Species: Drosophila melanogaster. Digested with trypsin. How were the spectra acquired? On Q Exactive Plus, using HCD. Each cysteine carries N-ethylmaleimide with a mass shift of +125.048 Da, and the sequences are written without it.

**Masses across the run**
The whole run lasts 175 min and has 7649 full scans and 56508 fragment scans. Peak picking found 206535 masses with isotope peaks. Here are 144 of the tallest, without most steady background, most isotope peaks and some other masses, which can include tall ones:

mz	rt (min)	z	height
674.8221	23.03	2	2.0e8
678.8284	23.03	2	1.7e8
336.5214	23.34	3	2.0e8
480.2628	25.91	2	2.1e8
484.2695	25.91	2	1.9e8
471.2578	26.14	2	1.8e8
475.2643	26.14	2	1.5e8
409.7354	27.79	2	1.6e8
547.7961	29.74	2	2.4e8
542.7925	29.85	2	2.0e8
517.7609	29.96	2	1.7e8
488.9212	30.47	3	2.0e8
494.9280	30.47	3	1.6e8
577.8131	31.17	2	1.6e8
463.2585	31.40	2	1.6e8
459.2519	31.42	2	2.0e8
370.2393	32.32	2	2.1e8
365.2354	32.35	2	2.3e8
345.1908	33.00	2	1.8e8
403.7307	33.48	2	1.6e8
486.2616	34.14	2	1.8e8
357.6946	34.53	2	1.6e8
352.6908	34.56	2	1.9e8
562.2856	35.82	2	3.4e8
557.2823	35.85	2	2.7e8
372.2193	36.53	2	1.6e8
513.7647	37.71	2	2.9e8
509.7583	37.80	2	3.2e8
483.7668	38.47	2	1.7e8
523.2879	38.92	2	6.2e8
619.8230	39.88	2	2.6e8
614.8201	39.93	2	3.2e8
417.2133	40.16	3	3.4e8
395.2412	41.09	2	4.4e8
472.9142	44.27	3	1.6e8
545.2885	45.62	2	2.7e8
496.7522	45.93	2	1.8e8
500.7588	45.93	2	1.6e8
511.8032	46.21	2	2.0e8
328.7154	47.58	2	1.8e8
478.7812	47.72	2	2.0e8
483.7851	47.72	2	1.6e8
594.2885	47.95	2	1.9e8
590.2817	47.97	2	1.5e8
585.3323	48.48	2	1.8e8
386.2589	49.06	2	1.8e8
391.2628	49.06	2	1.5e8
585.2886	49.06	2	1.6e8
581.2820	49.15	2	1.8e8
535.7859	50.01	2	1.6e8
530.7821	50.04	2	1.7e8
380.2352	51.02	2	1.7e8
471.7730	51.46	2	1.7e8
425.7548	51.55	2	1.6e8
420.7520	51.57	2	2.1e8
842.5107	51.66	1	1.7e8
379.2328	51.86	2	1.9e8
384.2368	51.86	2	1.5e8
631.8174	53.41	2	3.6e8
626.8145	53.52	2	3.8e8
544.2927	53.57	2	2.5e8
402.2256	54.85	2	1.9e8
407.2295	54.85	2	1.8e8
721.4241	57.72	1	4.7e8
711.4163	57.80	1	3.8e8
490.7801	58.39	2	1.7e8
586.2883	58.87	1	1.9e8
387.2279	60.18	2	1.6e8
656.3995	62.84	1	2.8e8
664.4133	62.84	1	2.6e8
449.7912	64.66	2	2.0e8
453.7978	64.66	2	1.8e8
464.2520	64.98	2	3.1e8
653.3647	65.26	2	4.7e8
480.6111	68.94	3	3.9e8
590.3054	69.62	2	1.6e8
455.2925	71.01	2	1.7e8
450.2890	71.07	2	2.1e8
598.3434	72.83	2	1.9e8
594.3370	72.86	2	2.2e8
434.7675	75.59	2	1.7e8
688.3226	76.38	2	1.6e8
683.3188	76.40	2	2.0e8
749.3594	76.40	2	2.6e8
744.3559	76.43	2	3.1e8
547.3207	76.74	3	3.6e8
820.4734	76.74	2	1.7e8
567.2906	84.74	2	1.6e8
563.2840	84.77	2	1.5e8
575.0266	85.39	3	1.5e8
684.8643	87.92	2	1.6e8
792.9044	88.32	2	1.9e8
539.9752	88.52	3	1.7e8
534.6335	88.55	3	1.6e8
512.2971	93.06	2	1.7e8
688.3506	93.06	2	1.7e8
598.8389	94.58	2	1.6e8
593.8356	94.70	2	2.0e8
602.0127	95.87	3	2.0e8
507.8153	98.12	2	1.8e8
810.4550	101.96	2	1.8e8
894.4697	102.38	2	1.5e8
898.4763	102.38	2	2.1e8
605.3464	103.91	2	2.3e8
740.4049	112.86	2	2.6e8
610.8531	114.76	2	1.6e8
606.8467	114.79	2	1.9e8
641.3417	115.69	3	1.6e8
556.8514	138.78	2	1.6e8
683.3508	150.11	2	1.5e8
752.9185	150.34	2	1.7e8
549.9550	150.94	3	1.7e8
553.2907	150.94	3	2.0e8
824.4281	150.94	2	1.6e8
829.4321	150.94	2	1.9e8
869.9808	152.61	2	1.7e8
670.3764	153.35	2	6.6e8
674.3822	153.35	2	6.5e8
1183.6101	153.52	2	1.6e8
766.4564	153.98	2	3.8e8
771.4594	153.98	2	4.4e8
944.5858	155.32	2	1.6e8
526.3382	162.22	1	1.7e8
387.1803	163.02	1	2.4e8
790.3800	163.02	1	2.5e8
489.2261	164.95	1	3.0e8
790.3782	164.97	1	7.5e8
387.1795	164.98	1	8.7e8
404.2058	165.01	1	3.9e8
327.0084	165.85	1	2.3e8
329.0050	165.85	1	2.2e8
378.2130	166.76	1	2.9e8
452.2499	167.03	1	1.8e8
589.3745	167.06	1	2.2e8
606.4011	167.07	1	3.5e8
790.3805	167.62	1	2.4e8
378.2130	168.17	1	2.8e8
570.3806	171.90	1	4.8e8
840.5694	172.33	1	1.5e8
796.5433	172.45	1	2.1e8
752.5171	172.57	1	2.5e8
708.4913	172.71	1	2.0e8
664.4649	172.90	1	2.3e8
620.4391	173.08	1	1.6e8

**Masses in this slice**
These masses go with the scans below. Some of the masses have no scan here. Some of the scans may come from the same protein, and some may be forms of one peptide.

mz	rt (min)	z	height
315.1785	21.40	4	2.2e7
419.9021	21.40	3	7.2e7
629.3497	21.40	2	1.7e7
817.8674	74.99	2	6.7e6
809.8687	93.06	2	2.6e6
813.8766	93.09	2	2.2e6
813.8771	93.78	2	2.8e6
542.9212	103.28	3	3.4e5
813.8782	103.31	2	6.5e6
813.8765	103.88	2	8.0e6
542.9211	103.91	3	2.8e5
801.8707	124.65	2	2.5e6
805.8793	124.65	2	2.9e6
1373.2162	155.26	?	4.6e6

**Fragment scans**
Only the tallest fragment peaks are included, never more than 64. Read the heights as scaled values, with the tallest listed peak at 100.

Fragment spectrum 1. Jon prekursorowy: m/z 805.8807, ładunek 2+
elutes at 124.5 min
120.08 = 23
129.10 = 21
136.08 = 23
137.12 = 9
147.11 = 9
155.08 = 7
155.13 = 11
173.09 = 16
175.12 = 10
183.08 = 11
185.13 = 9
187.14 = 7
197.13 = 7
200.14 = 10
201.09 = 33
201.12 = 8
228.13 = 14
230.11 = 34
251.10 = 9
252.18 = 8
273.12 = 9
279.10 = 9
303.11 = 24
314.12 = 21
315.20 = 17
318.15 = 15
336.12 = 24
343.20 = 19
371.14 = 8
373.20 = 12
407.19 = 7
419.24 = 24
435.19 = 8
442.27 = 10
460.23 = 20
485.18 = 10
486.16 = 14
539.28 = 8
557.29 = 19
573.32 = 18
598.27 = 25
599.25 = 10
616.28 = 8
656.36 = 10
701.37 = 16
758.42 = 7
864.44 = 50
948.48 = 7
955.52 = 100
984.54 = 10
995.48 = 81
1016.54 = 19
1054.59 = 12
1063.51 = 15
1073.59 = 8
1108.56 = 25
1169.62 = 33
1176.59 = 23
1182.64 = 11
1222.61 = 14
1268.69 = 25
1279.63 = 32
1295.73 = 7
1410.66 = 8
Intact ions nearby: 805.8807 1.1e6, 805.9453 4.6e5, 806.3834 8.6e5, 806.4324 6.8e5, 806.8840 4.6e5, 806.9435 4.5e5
Putative IDs:
1. EAMGNIMYQLSSMK(+8) (confidence 99%)
Assigned peaks: imm(Y) (136.08); y1-H2O (137.12); y1 (155.13); a2 (173.09); b2-H2O (183.08); internal NI-CO (200.14); b2 (201.09); internal LS (201.12); internal NI (228.13); internal MGN (303.11); b3-H2O (314.12); b4-H2O (371.14); y3 (373.20); y4 (460.23); b5-H2O (485.18); b5-NH3 (486.16); y5 (573.32); b6-H2O (598.27); b6-NH3 (599.25); b6 (616.28); y6 (701.37); y7 (864.44); y8 (995.48); y9 (1108.56); y10 (1222.61); y11 (1279.63); y12 (1410.66)

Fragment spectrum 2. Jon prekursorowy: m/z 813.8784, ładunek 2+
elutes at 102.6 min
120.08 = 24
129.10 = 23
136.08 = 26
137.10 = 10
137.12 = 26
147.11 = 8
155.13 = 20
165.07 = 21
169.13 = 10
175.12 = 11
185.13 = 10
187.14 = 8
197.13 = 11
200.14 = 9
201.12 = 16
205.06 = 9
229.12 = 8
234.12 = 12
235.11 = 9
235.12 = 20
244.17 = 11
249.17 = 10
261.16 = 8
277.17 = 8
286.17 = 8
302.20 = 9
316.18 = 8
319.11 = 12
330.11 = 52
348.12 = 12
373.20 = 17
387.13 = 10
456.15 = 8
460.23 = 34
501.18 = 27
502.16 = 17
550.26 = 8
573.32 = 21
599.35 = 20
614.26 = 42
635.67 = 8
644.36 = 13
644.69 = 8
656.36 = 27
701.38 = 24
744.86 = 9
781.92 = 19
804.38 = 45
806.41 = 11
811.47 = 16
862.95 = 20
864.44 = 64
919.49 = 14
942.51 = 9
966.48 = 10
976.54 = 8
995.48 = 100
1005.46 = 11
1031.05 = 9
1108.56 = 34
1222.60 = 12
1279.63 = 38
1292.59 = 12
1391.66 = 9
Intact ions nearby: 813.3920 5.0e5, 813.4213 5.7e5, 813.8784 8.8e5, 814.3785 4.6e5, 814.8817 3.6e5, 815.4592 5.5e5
Compared with scan 1, this peptide measures about 16.00 Da heavier. The peaks in common include scan 1's y4, y5, y6, y7, y8, y9, y10 and y11.
Putative IDs:
1. EAM(ox)GNIMYQLSSMK(+8) (confidence 99%)
Assigned peaks: imm(Y) (136.08); y1-H2O (137.12); y1 (155.13); internal LS (201.12); internal M(ox)G (205.06); y2 (286.17); internal M(ox)GN (319.11); b3-H2O (330.11); b3 (348.12); y3 (373.20); b4-H2O (387.13); y4 (460.23); b5-H2O (501.18); b5-NH3 (502.16); y5 (573.32); b6-H2O (614.26); y6 (701.38); y7 (864.44); y8 (995.48); y9 (1108.56); y10 (1222.60); y11 (1279.63)

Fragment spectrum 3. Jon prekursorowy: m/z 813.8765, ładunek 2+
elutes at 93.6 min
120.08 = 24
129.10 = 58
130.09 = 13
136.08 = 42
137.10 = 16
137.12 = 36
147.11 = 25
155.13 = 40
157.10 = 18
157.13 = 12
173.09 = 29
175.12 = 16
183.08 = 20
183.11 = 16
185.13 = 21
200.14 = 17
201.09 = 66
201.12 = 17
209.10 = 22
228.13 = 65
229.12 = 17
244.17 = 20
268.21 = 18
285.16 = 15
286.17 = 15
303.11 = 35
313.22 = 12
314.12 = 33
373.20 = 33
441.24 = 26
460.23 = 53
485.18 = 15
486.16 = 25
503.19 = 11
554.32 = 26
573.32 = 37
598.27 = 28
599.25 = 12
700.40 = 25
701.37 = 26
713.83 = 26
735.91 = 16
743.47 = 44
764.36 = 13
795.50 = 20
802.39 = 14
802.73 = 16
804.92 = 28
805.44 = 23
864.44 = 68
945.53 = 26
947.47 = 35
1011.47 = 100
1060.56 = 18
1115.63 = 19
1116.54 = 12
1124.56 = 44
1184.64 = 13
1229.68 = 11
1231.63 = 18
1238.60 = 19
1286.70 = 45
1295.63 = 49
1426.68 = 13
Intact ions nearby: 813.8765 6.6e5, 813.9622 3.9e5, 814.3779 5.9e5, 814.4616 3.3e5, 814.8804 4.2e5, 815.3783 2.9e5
Same precursor as scan 2, but 9 min earlier. A modification may sit on another residue here, which would move the fragments between the two sites. The peaks in common include that scan's y1, y2, y3, y4, y5, y6 and y7.
Putative IDs:
1. EAMGNIM(ox)YQLSSMK(+8) (confidence 99%)
Assigned peaks: imm(Y) (136.08); y1-H2O (137.12); y1 (155.13); a2 (173.09); b2-H2O (183.08); internal LS-H2O (183.11); internal NI-CO (200.14); b2 (201.09); internal LS (201.12); internal NI (228.13); internal GNI (285.16); y2 (286.17); internal MGN (303.11); b3-H2O (314.12); y3 (373.20); y4 (460.23); b5-H2O (485.18); b5-NH3 (486.16); b5 (503.19); y5 (573.32); b6-H2O (598.27); b6-NH3 (599.25); y6 (701.37); y12^2+ (713.83); y7 (864.44); y8-CH4SO (947.47); y8 (1011.47); y9-CH4SO (1060.56); y9 (1124.56); y10 (1238.60); y11 (1295.63); y12 (1426.68)

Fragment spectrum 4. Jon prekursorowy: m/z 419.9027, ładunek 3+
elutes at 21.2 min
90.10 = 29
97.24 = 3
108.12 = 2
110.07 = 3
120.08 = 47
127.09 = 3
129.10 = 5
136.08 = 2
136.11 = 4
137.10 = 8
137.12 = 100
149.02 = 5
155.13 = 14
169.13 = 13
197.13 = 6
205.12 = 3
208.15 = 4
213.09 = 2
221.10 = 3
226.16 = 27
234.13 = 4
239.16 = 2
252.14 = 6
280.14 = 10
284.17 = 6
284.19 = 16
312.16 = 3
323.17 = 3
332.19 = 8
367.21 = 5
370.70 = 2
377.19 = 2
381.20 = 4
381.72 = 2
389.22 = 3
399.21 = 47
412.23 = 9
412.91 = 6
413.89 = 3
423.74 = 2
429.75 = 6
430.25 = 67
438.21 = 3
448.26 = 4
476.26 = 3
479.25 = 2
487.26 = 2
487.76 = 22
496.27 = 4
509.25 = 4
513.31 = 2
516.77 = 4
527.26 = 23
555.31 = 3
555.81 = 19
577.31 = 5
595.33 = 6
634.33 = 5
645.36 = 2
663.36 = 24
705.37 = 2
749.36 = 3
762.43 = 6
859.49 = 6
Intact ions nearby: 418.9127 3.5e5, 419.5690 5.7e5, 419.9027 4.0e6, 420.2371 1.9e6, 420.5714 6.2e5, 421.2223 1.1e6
Putative IDs:
1. FK(+8)DPVK(+8)DGEAK(+8) (confidence 99%)
Assigned peaks: imm(F) (120.08); y1-H2O (137.12); y1 (155.13); internal PV-CO (169.13); internal PV (197.13); y2-H2O (208.15); internal DP (213.09); y2 (226.16); internal K(+8)D (252.14); b2 (284.19); internal DPV (312.16); y6^2+ (332.19); b3-H2O (381.20); y7^2+ (381.72); b3 (399.21); y4 (412.23); p-H2O^3+ (413.89); b7^2+ (423.74); y8^2+ (430.25); internal K(+8)DGE (438.21); internal K(+8)DPV (448.26); y9-NH3^2+ (479.25); y9^2+ (487.76); b4 (496.27); y5-H2O (509.25); b9^2+ (516.77); y5 (527.26); y10^2+ (555.81); b5 (595.33); internal PVK(+8)DGE (634.33); y6-H2O (645.36); y6 (663.36); y7 (762.43); y8 (859.49)

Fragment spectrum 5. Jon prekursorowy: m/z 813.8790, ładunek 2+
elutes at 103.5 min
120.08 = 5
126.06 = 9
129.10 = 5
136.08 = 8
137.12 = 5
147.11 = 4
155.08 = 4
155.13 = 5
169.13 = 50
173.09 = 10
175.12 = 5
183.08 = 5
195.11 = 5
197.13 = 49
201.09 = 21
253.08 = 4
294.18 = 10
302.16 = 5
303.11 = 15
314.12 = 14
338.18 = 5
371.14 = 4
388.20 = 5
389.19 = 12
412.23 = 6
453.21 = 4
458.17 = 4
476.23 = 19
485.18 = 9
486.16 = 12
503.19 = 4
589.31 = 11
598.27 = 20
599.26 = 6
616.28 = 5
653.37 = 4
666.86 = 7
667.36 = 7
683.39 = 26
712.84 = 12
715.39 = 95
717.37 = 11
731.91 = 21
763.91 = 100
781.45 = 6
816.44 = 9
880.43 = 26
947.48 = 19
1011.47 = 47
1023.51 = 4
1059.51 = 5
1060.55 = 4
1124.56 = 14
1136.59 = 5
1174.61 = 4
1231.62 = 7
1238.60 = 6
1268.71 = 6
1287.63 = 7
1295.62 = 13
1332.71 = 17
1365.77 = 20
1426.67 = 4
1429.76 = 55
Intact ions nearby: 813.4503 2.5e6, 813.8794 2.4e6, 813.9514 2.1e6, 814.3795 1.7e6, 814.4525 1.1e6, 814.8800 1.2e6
The same precursor as scan 3, but 10 min later. A modification may sit on another residue here, which would move the fragments between the two sites. The peaks in common include that scan's b2, b5, y1, y8, y9, y10, y11 and y12.
Putative IDs:
1. EAMGNIMYQLSSM(ox)K(+8) (confidence 99%)
Assigned peaks: imm(Y) (136.08); y1-H2O (137.12); y1 (155.13); a2 (173.09); b2-H2O (183.08); b2 (201.09); y2 (302.16); internal MGN (303.11); b3-H2O (314.12); b4-H2O (371.14); y3 (389.19); y4-CH4SO (412.23); y4 (476.23); b5-H2O (485.18); b5-NH3 (486.16); b5 (503.19); y5 (589.31); b6-H2O (598.27); b6-NH3 (599.26); b6 (616.28); y6-CH4SO (653.37); y6 (717.37); y7-CH4SO (816.44); y7 (880.43); y8-CH4SO (947.48); y8 (1011.47); y9-CH4SO (1060.55); y9 (1124.56); y10-CH4SO (1174.61); y11-CH4SO (1231.62); y10 (1238.60); y11 (1295.62); y12 (1426.67)

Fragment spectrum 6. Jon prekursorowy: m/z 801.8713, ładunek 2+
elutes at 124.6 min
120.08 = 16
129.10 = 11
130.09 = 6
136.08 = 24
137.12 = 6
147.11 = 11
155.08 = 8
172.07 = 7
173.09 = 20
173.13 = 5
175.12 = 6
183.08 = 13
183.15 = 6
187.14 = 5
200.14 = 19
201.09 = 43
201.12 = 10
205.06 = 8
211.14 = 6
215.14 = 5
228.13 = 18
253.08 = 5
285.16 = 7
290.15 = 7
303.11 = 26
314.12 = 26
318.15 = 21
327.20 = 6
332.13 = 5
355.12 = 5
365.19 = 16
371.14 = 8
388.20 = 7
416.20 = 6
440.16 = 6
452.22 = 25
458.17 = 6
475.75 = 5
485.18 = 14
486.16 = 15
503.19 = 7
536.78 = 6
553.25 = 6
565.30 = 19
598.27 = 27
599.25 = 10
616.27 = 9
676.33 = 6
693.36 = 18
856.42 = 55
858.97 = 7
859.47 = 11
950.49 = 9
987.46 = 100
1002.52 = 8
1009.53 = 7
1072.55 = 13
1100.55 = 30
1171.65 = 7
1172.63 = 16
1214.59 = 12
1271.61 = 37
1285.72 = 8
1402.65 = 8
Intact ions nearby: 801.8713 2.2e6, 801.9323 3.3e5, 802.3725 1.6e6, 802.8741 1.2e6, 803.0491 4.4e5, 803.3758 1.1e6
Relative to scan 1, the neutral mass is about 8.02 Da lighter. Recurring here: that scan's b2 and b6. Shifted by that mass: that scan's y1 to 147.11, y3 to 365.19, y4 to 452.22, y5 to 565.30, y6 to 693.36.
Putative IDs:
1. EAMGNIMYQLSSMK (confidence 99%)
Assigned peaks: y1-H2O (129.10); y1-NH3 (130.09); imm(Y) (136.08); y1 (147.11); internal GN (172.07); a2 (173.09); internal LS-CO (173.13); b2-H2O (183.08); internal NI-CO (200.14); b2 (201.09); internal LS (201.12); internal NI (228.13); internal GNI (285.16); internal MGN (303.11); b3-H2O (314.12); b3 (332.13); y3 (365.19); b4-H2O (371.14); internal MGNI (416.20); y4 (452.22); b5-H2O (485.18); b5-NH3 (486.16); b5 (503.19); y5 (565.30); b6-H2O (598.27); b6-NH3 (599.25); b6 (616.27); y6-NH3 (676.33); y6 (693.36); y7 (856.42); y8 (987.46); y9 (1100.55); y10 (1214.59); y11 (1271.61); y12 (1402.65)

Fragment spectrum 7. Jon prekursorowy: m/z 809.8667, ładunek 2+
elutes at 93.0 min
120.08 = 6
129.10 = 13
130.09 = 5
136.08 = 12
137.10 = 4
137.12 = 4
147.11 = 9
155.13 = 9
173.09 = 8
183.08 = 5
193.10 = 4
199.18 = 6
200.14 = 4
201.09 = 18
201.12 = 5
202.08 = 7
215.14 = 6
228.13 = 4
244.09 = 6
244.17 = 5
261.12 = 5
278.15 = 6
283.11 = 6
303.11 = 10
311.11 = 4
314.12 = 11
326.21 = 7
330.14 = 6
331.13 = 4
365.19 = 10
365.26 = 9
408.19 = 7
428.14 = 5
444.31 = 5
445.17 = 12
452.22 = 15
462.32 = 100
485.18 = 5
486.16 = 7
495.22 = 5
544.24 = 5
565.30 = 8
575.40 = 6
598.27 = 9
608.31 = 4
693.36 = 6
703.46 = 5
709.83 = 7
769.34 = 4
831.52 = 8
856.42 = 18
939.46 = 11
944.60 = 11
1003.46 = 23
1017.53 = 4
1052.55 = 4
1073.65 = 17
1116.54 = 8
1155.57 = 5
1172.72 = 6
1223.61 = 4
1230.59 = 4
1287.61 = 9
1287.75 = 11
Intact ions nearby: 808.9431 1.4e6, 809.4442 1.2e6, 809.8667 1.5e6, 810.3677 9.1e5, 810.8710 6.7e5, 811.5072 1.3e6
Against scan 3, this peptide measures about 8.02 Da lighter. The peaks in common include scan 3's b2. Shifted by that mass: scan 3's y1 to 147.11, y2 to 278.15, y3 to 365.19, y4 to 452.22, y5 to 565.30.
Putative IDs:
1. EAMGNIM(ox)YQLSSMK (confidence 99%)
Assigned peaks: y1-H2O (129.10); y1-NH3 (130.09); imm(Y) (136.08); y1 (147.11); a2 (173.09); b2-H2O (183.08); b2 (201.09); y2-NH3 (261.12); y2 (278.15); internal MGN (303.11); b3-H2O (314.12); y3 (365.19); y4 (452.22); b5-H2O (485.18); b5-NH3 (486.16); y5 (565.30); b6-H2O (598.27); y6 (693.36); y12^2+ (709.83); y7 (856.42); y8-CH4SO (939.46); y8 (1003.46); y9-CH4SO (1052.55); y9 (1116.54); y11-CH4SO (1223.61); y10 (1230.59); y11 (1287.61)

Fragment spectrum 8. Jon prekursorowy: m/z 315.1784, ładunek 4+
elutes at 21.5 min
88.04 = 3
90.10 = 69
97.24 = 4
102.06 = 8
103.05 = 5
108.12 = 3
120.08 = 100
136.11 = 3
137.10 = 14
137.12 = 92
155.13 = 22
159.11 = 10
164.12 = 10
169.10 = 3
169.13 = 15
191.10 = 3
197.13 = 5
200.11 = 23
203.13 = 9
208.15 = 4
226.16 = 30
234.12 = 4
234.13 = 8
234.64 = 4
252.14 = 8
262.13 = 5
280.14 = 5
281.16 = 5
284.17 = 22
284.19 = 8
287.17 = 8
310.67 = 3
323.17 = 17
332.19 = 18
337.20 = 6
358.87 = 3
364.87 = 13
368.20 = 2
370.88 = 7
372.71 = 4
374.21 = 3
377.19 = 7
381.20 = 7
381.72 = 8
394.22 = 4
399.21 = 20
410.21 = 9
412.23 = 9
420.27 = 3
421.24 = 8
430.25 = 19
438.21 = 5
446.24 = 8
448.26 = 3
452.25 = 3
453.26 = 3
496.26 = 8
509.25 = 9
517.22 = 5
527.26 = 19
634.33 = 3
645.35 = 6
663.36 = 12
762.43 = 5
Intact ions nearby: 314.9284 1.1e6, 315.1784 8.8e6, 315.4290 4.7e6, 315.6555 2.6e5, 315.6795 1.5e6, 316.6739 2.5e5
The same neutral mass as scan 4, in a different charge state and at about the same time. The peaks in common include scan 4's y2, y4, y5, y6, y6^2+, y7, y7^2+ and y8^2+.
Putative IDs:
1. FK(+8)DPVK(+8)DGEAK(+8) (confidence 99%)
Assigned peaks: imm(D) (88.04); imm(E) (102.06); imm(F) (120.08); y1-H2O (137.12); y1 (155.13); y3-H2O^2+ (169.10); internal PV-CO (169.13); b3-H2O^2+ (191.10); internal PV (197.13); b3^2+ (200.11); y2-H2O (208.15); y2 (226.16); internal K(+8)D (252.14); b2 (284.19); y8^3+ (287.17); p-H2O^4+ (310.67); y6^2+ (332.19); y3-H2O (337.20); y10^3+ (370.88); y7-H2O^2+ (372.71); b3-H2O (381.20); y7^2+ (381.72); y4-H2O (394.22); b3 (399.21); y4 (412.23); y8-H2O^2+ (421.24); y8^2+ (430.25); internal K(+8)DGE (438.21); internal K(+8)DPV (448.26); b8^2+ (452.25); b4 (496.26); y5-H2O (509.25); y5 (527.26); internal PVK(+8)DGE (634.33); y6-H2O (645.35); y6 (663.36); y7 (762.43)

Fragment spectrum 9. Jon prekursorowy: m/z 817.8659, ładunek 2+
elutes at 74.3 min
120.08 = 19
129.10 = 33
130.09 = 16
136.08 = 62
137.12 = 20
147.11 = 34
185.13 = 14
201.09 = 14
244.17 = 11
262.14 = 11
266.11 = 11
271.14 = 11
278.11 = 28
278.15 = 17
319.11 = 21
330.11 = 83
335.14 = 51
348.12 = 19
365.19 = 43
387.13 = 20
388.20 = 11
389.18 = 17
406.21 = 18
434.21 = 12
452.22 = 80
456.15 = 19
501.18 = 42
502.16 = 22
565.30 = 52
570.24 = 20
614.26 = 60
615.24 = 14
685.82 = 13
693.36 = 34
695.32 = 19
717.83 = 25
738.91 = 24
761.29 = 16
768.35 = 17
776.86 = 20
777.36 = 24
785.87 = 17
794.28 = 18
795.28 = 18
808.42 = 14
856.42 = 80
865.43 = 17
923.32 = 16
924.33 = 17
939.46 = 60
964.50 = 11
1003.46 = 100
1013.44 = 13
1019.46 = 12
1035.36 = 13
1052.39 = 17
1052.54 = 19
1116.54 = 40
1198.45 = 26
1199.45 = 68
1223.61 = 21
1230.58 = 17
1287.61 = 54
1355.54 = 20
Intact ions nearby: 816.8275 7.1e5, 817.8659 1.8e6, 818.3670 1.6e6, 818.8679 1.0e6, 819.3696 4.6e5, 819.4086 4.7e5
Against scan 7, this peptide measures about 16.00 Da heavier. Recurring here: scan 7's y4, y5, y6, y7, y8, y9, y10 and y11. Shifted by that mass, divided by the ion's charge: scan 7's y12^2+ to 717.83.
Putative IDs:
1. EAM(ox)GNIM(ox)YQLSSMK (confidence 99%)
Assigned peaks: y1-H2O (129.10); y1-NH3 (130.09); imm(Y) (136.08); y1 (147.11); b2 (201.09); y2 (278.15); internal M(ox)GN (319.11); b3-H2O (330.11); b3 (348.12); y3 (365.19); b4-H2O (387.13); y4-H2O (434.21); y4 (452.22); b5-H2O (501.18); b5-NH3 (502.16); y5 (565.30); b6-H2O (614.26); b6-NH3 (615.24); y12-CH4SO^2+ (685.82); y6 (693.36); y12^2+ (717.83); b7-H2O (761.29); p-CH4SO^2+ (785.87); y7 (856.42); y8-CH4SO (939.46); y8 (1003.46); y9-CH4SO (1052.54); y9 (1116.54); y11-CH4SO (1223.61); y10 (1230.58); y11 (1287.61)

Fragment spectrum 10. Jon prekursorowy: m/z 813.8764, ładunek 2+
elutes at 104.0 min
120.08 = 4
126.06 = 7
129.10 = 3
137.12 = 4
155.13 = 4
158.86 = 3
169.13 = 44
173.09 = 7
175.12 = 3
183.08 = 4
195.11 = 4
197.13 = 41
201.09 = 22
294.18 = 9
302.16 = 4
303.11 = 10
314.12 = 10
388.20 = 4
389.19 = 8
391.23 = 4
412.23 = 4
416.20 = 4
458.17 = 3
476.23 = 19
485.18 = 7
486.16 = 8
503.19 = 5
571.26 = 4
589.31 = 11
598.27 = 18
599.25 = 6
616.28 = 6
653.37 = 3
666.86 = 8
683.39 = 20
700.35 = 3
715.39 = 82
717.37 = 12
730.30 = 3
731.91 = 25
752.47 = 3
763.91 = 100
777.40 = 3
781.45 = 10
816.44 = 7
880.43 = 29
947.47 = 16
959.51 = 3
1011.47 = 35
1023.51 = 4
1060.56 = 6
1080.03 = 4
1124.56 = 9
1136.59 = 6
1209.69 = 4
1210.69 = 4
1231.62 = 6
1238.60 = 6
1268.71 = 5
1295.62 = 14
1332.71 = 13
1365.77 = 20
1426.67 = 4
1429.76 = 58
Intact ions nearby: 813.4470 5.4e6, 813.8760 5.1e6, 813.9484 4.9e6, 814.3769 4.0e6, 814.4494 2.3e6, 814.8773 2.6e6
The same precursor as scan 3, but 10 min later. A modification may sit on another residue here, which would move the fragments between the two sites. The peaks in common include scan 3's b2, b5, y1, y8, y9, y10, y11 and y12.
Putative IDs:
1. EAMGNIMYQLSSM(ox)K(+8) (confidence 99%)
Assigned peaks: y1-H2O (137.12); y1 (155.13); a2 (173.09); b2-H2O (183.08); b2 (201.09); y2 (302.16); internal MGN (303.11); b3-H2O (314.12); y3 (389.19); y4-CH4SO (412.23); internal MGNI (416.20); y4 (476.23); b5-H2O (485.18); b5-NH3 (486.16); b5 (503.19); y5 (589.31); b6-H2O (598.27); b6-NH3 (599.25); b6 (616.28); y6-CH4SO (653.37); y6-NH3 (700.35); y6 (717.37); y7-CH4SO (816.44); y7 (880.43); y8-CH4SO (947.47); y8 (1011.47); y9-CH4SO (1060.56); y9 (1124.56); y11-CH4SO (1231.62); y10 (1238.60); y11 (1295.62); y12 (1426.67)

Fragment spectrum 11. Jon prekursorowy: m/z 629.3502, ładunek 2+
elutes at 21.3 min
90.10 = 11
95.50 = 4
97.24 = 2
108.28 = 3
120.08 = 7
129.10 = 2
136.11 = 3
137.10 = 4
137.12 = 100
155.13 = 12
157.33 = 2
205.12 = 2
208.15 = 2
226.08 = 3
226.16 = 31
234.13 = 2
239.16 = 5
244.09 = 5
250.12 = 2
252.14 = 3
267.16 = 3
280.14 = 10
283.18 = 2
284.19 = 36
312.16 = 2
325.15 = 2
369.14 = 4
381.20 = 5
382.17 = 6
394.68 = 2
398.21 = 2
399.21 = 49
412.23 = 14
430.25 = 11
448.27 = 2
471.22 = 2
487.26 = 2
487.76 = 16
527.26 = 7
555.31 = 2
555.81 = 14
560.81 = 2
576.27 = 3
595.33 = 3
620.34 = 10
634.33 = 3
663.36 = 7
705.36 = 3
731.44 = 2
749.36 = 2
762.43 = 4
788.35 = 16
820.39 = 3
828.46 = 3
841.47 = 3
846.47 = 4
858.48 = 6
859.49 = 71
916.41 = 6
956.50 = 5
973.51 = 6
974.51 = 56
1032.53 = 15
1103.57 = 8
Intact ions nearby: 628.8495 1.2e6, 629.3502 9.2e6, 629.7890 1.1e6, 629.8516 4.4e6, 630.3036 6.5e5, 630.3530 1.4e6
The same neutral mass as scan 4, at another charge and at about the same time. Shared peaks include scan 4's y4, y5, y6, y7, y8, y8^2+, y9^2+ and y10^2+.
Putative IDs:
1. FK(+8)DPVK(+8)DGEAK(+8) (confidence 99%)
Assigned peaks: imm(F) (120.08); y1-H2O (137.12); y1 (155.13); y2-H2O (208.15); y2 (226.16); internal K(+8)D (252.14); b2-NH3 (267.16); b2 (284.19); internal DPV (312.16); b3-H2O (381.20); b3 (399.21); y4 (412.23); y8^2+ (430.25); internal K(+8)DPV (448.27); y9^2+ (487.76); y5 (527.26); y10^2+ (555.81); b5 (595.33); p-H2O^2+ (620.34); internal PVK(+8)DGE (634.33); y6 (663.36); b6 (731.44); y7 (762.43); b7-H2O (828.46); y8-H2O (841.47); b7 (846.47); y8 (859.49); y9-H2O (956.50); y9 (974.51); b9 (1032.53); b10 (1103.57)

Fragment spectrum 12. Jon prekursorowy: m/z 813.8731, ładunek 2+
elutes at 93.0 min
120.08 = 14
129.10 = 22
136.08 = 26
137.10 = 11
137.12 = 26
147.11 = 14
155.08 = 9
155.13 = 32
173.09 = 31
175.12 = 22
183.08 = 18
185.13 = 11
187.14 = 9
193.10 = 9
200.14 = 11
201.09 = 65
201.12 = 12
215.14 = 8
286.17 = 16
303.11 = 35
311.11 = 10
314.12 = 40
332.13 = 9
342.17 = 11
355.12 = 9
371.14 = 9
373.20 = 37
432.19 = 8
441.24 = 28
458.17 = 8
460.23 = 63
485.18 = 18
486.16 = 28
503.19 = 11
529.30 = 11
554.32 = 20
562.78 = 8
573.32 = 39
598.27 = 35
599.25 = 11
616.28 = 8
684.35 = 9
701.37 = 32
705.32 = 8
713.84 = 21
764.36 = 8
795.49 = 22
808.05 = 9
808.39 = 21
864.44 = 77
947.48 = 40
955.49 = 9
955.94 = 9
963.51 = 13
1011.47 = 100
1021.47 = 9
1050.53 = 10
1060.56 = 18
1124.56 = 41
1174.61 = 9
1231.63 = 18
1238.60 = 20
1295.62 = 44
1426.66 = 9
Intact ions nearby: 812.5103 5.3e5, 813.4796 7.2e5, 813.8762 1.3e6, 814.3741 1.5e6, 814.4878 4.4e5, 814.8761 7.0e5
The same precursor as scan 10, but 11 min earlier. A modification may sit on another residue here, which would move the fragments between the two sites. Shared peaks include that scan's b5, b6, y1, y8, y9, y10, y11 and y12.
Putative IDs:
1. EAMGNIM(ox)YQLSSMK(+8) (confidence 99%)
Assigned peaks: imm(Y) (136.08); y1-H2O (137.12); y1 (155.13); a2 (173.09); b2-H2O (183.08); b2 (201.09); internal LS (201.12); y2 (286.17); internal MGN (303.11); internal M(ox)Y (311.11); b3-H2O (314.12); b3 (332.13); b4-H2O (371.14); y3 (373.20); internal GNIM(ox) (432.19); y4 (460.23); b5-H2O (485.18); b5-NH3 (486.16); b5 (503.19); y9^2+ (562.78); y5 (573.32); b6-H2O (598.27); b6-NH3 (599.25); b6 (616.28); y6-NH3 (684.35); y6 (701.37); y12-NH3^2+ (705.32); y12^2+ (713.84); y7 (864.44); y8-CH4SO (947.48); y8 (1011.47); y9-CH4SO (1060.56); y9 (1124.56); y10-CH4SO (1174.61); y11-CH4SO (1231.63); y10 (1238.60); y11 (1295.62); y12 (1426.66)

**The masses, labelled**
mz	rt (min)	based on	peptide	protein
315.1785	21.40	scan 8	FK(+8)DPVK(+8)DGEAK(+8)	Vha68-2
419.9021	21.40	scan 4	FK(+8)DPVK(+8)DGEAK(+8)	Vha68-2
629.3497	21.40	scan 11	FK(+8)DPVK(+8)DGEAK(+8)	Vha68-2
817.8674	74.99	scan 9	EAM(ox)GNIM(ox)YQLSSMK	Vha68-2
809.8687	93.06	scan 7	EAMGNIM(ox)YQLSSMK	Vha68-2
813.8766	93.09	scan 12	EAMGNIM(ox)YQLSSMK(+8)	Vha68-2
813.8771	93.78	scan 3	EAMGNIM(ox)YQLSSMK(+8)	Vha68-2
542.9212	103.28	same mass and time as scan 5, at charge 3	EAMGNIMYQLSSM(ox)K(+8)	Vha68-2
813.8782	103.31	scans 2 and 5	EAMGNIMYQLSSM(ox)K(+8)	Vha68-2
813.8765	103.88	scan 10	EAMGNIMYQLSSM(ox)K(+8)	Vha68-2
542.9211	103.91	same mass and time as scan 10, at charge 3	EAMGNIMYQLSSM(ox)K(+8)	Vha68-2
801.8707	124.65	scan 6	EAMGNIMYQLSSMK	Vha68-2
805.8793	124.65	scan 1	EAMGNIMYQLSSMK(+8)	Vha68-2
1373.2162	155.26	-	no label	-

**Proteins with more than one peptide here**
- Scans 1, 2, 3, 4, 5, 6, 7, 8, 9, 10, 11 and 12: 2 peptides of V-type proton ATPase catalytic subunit A isoform 2 (Vha68-2, Q27331). These scans cover residues 569-593 of its 614 residues.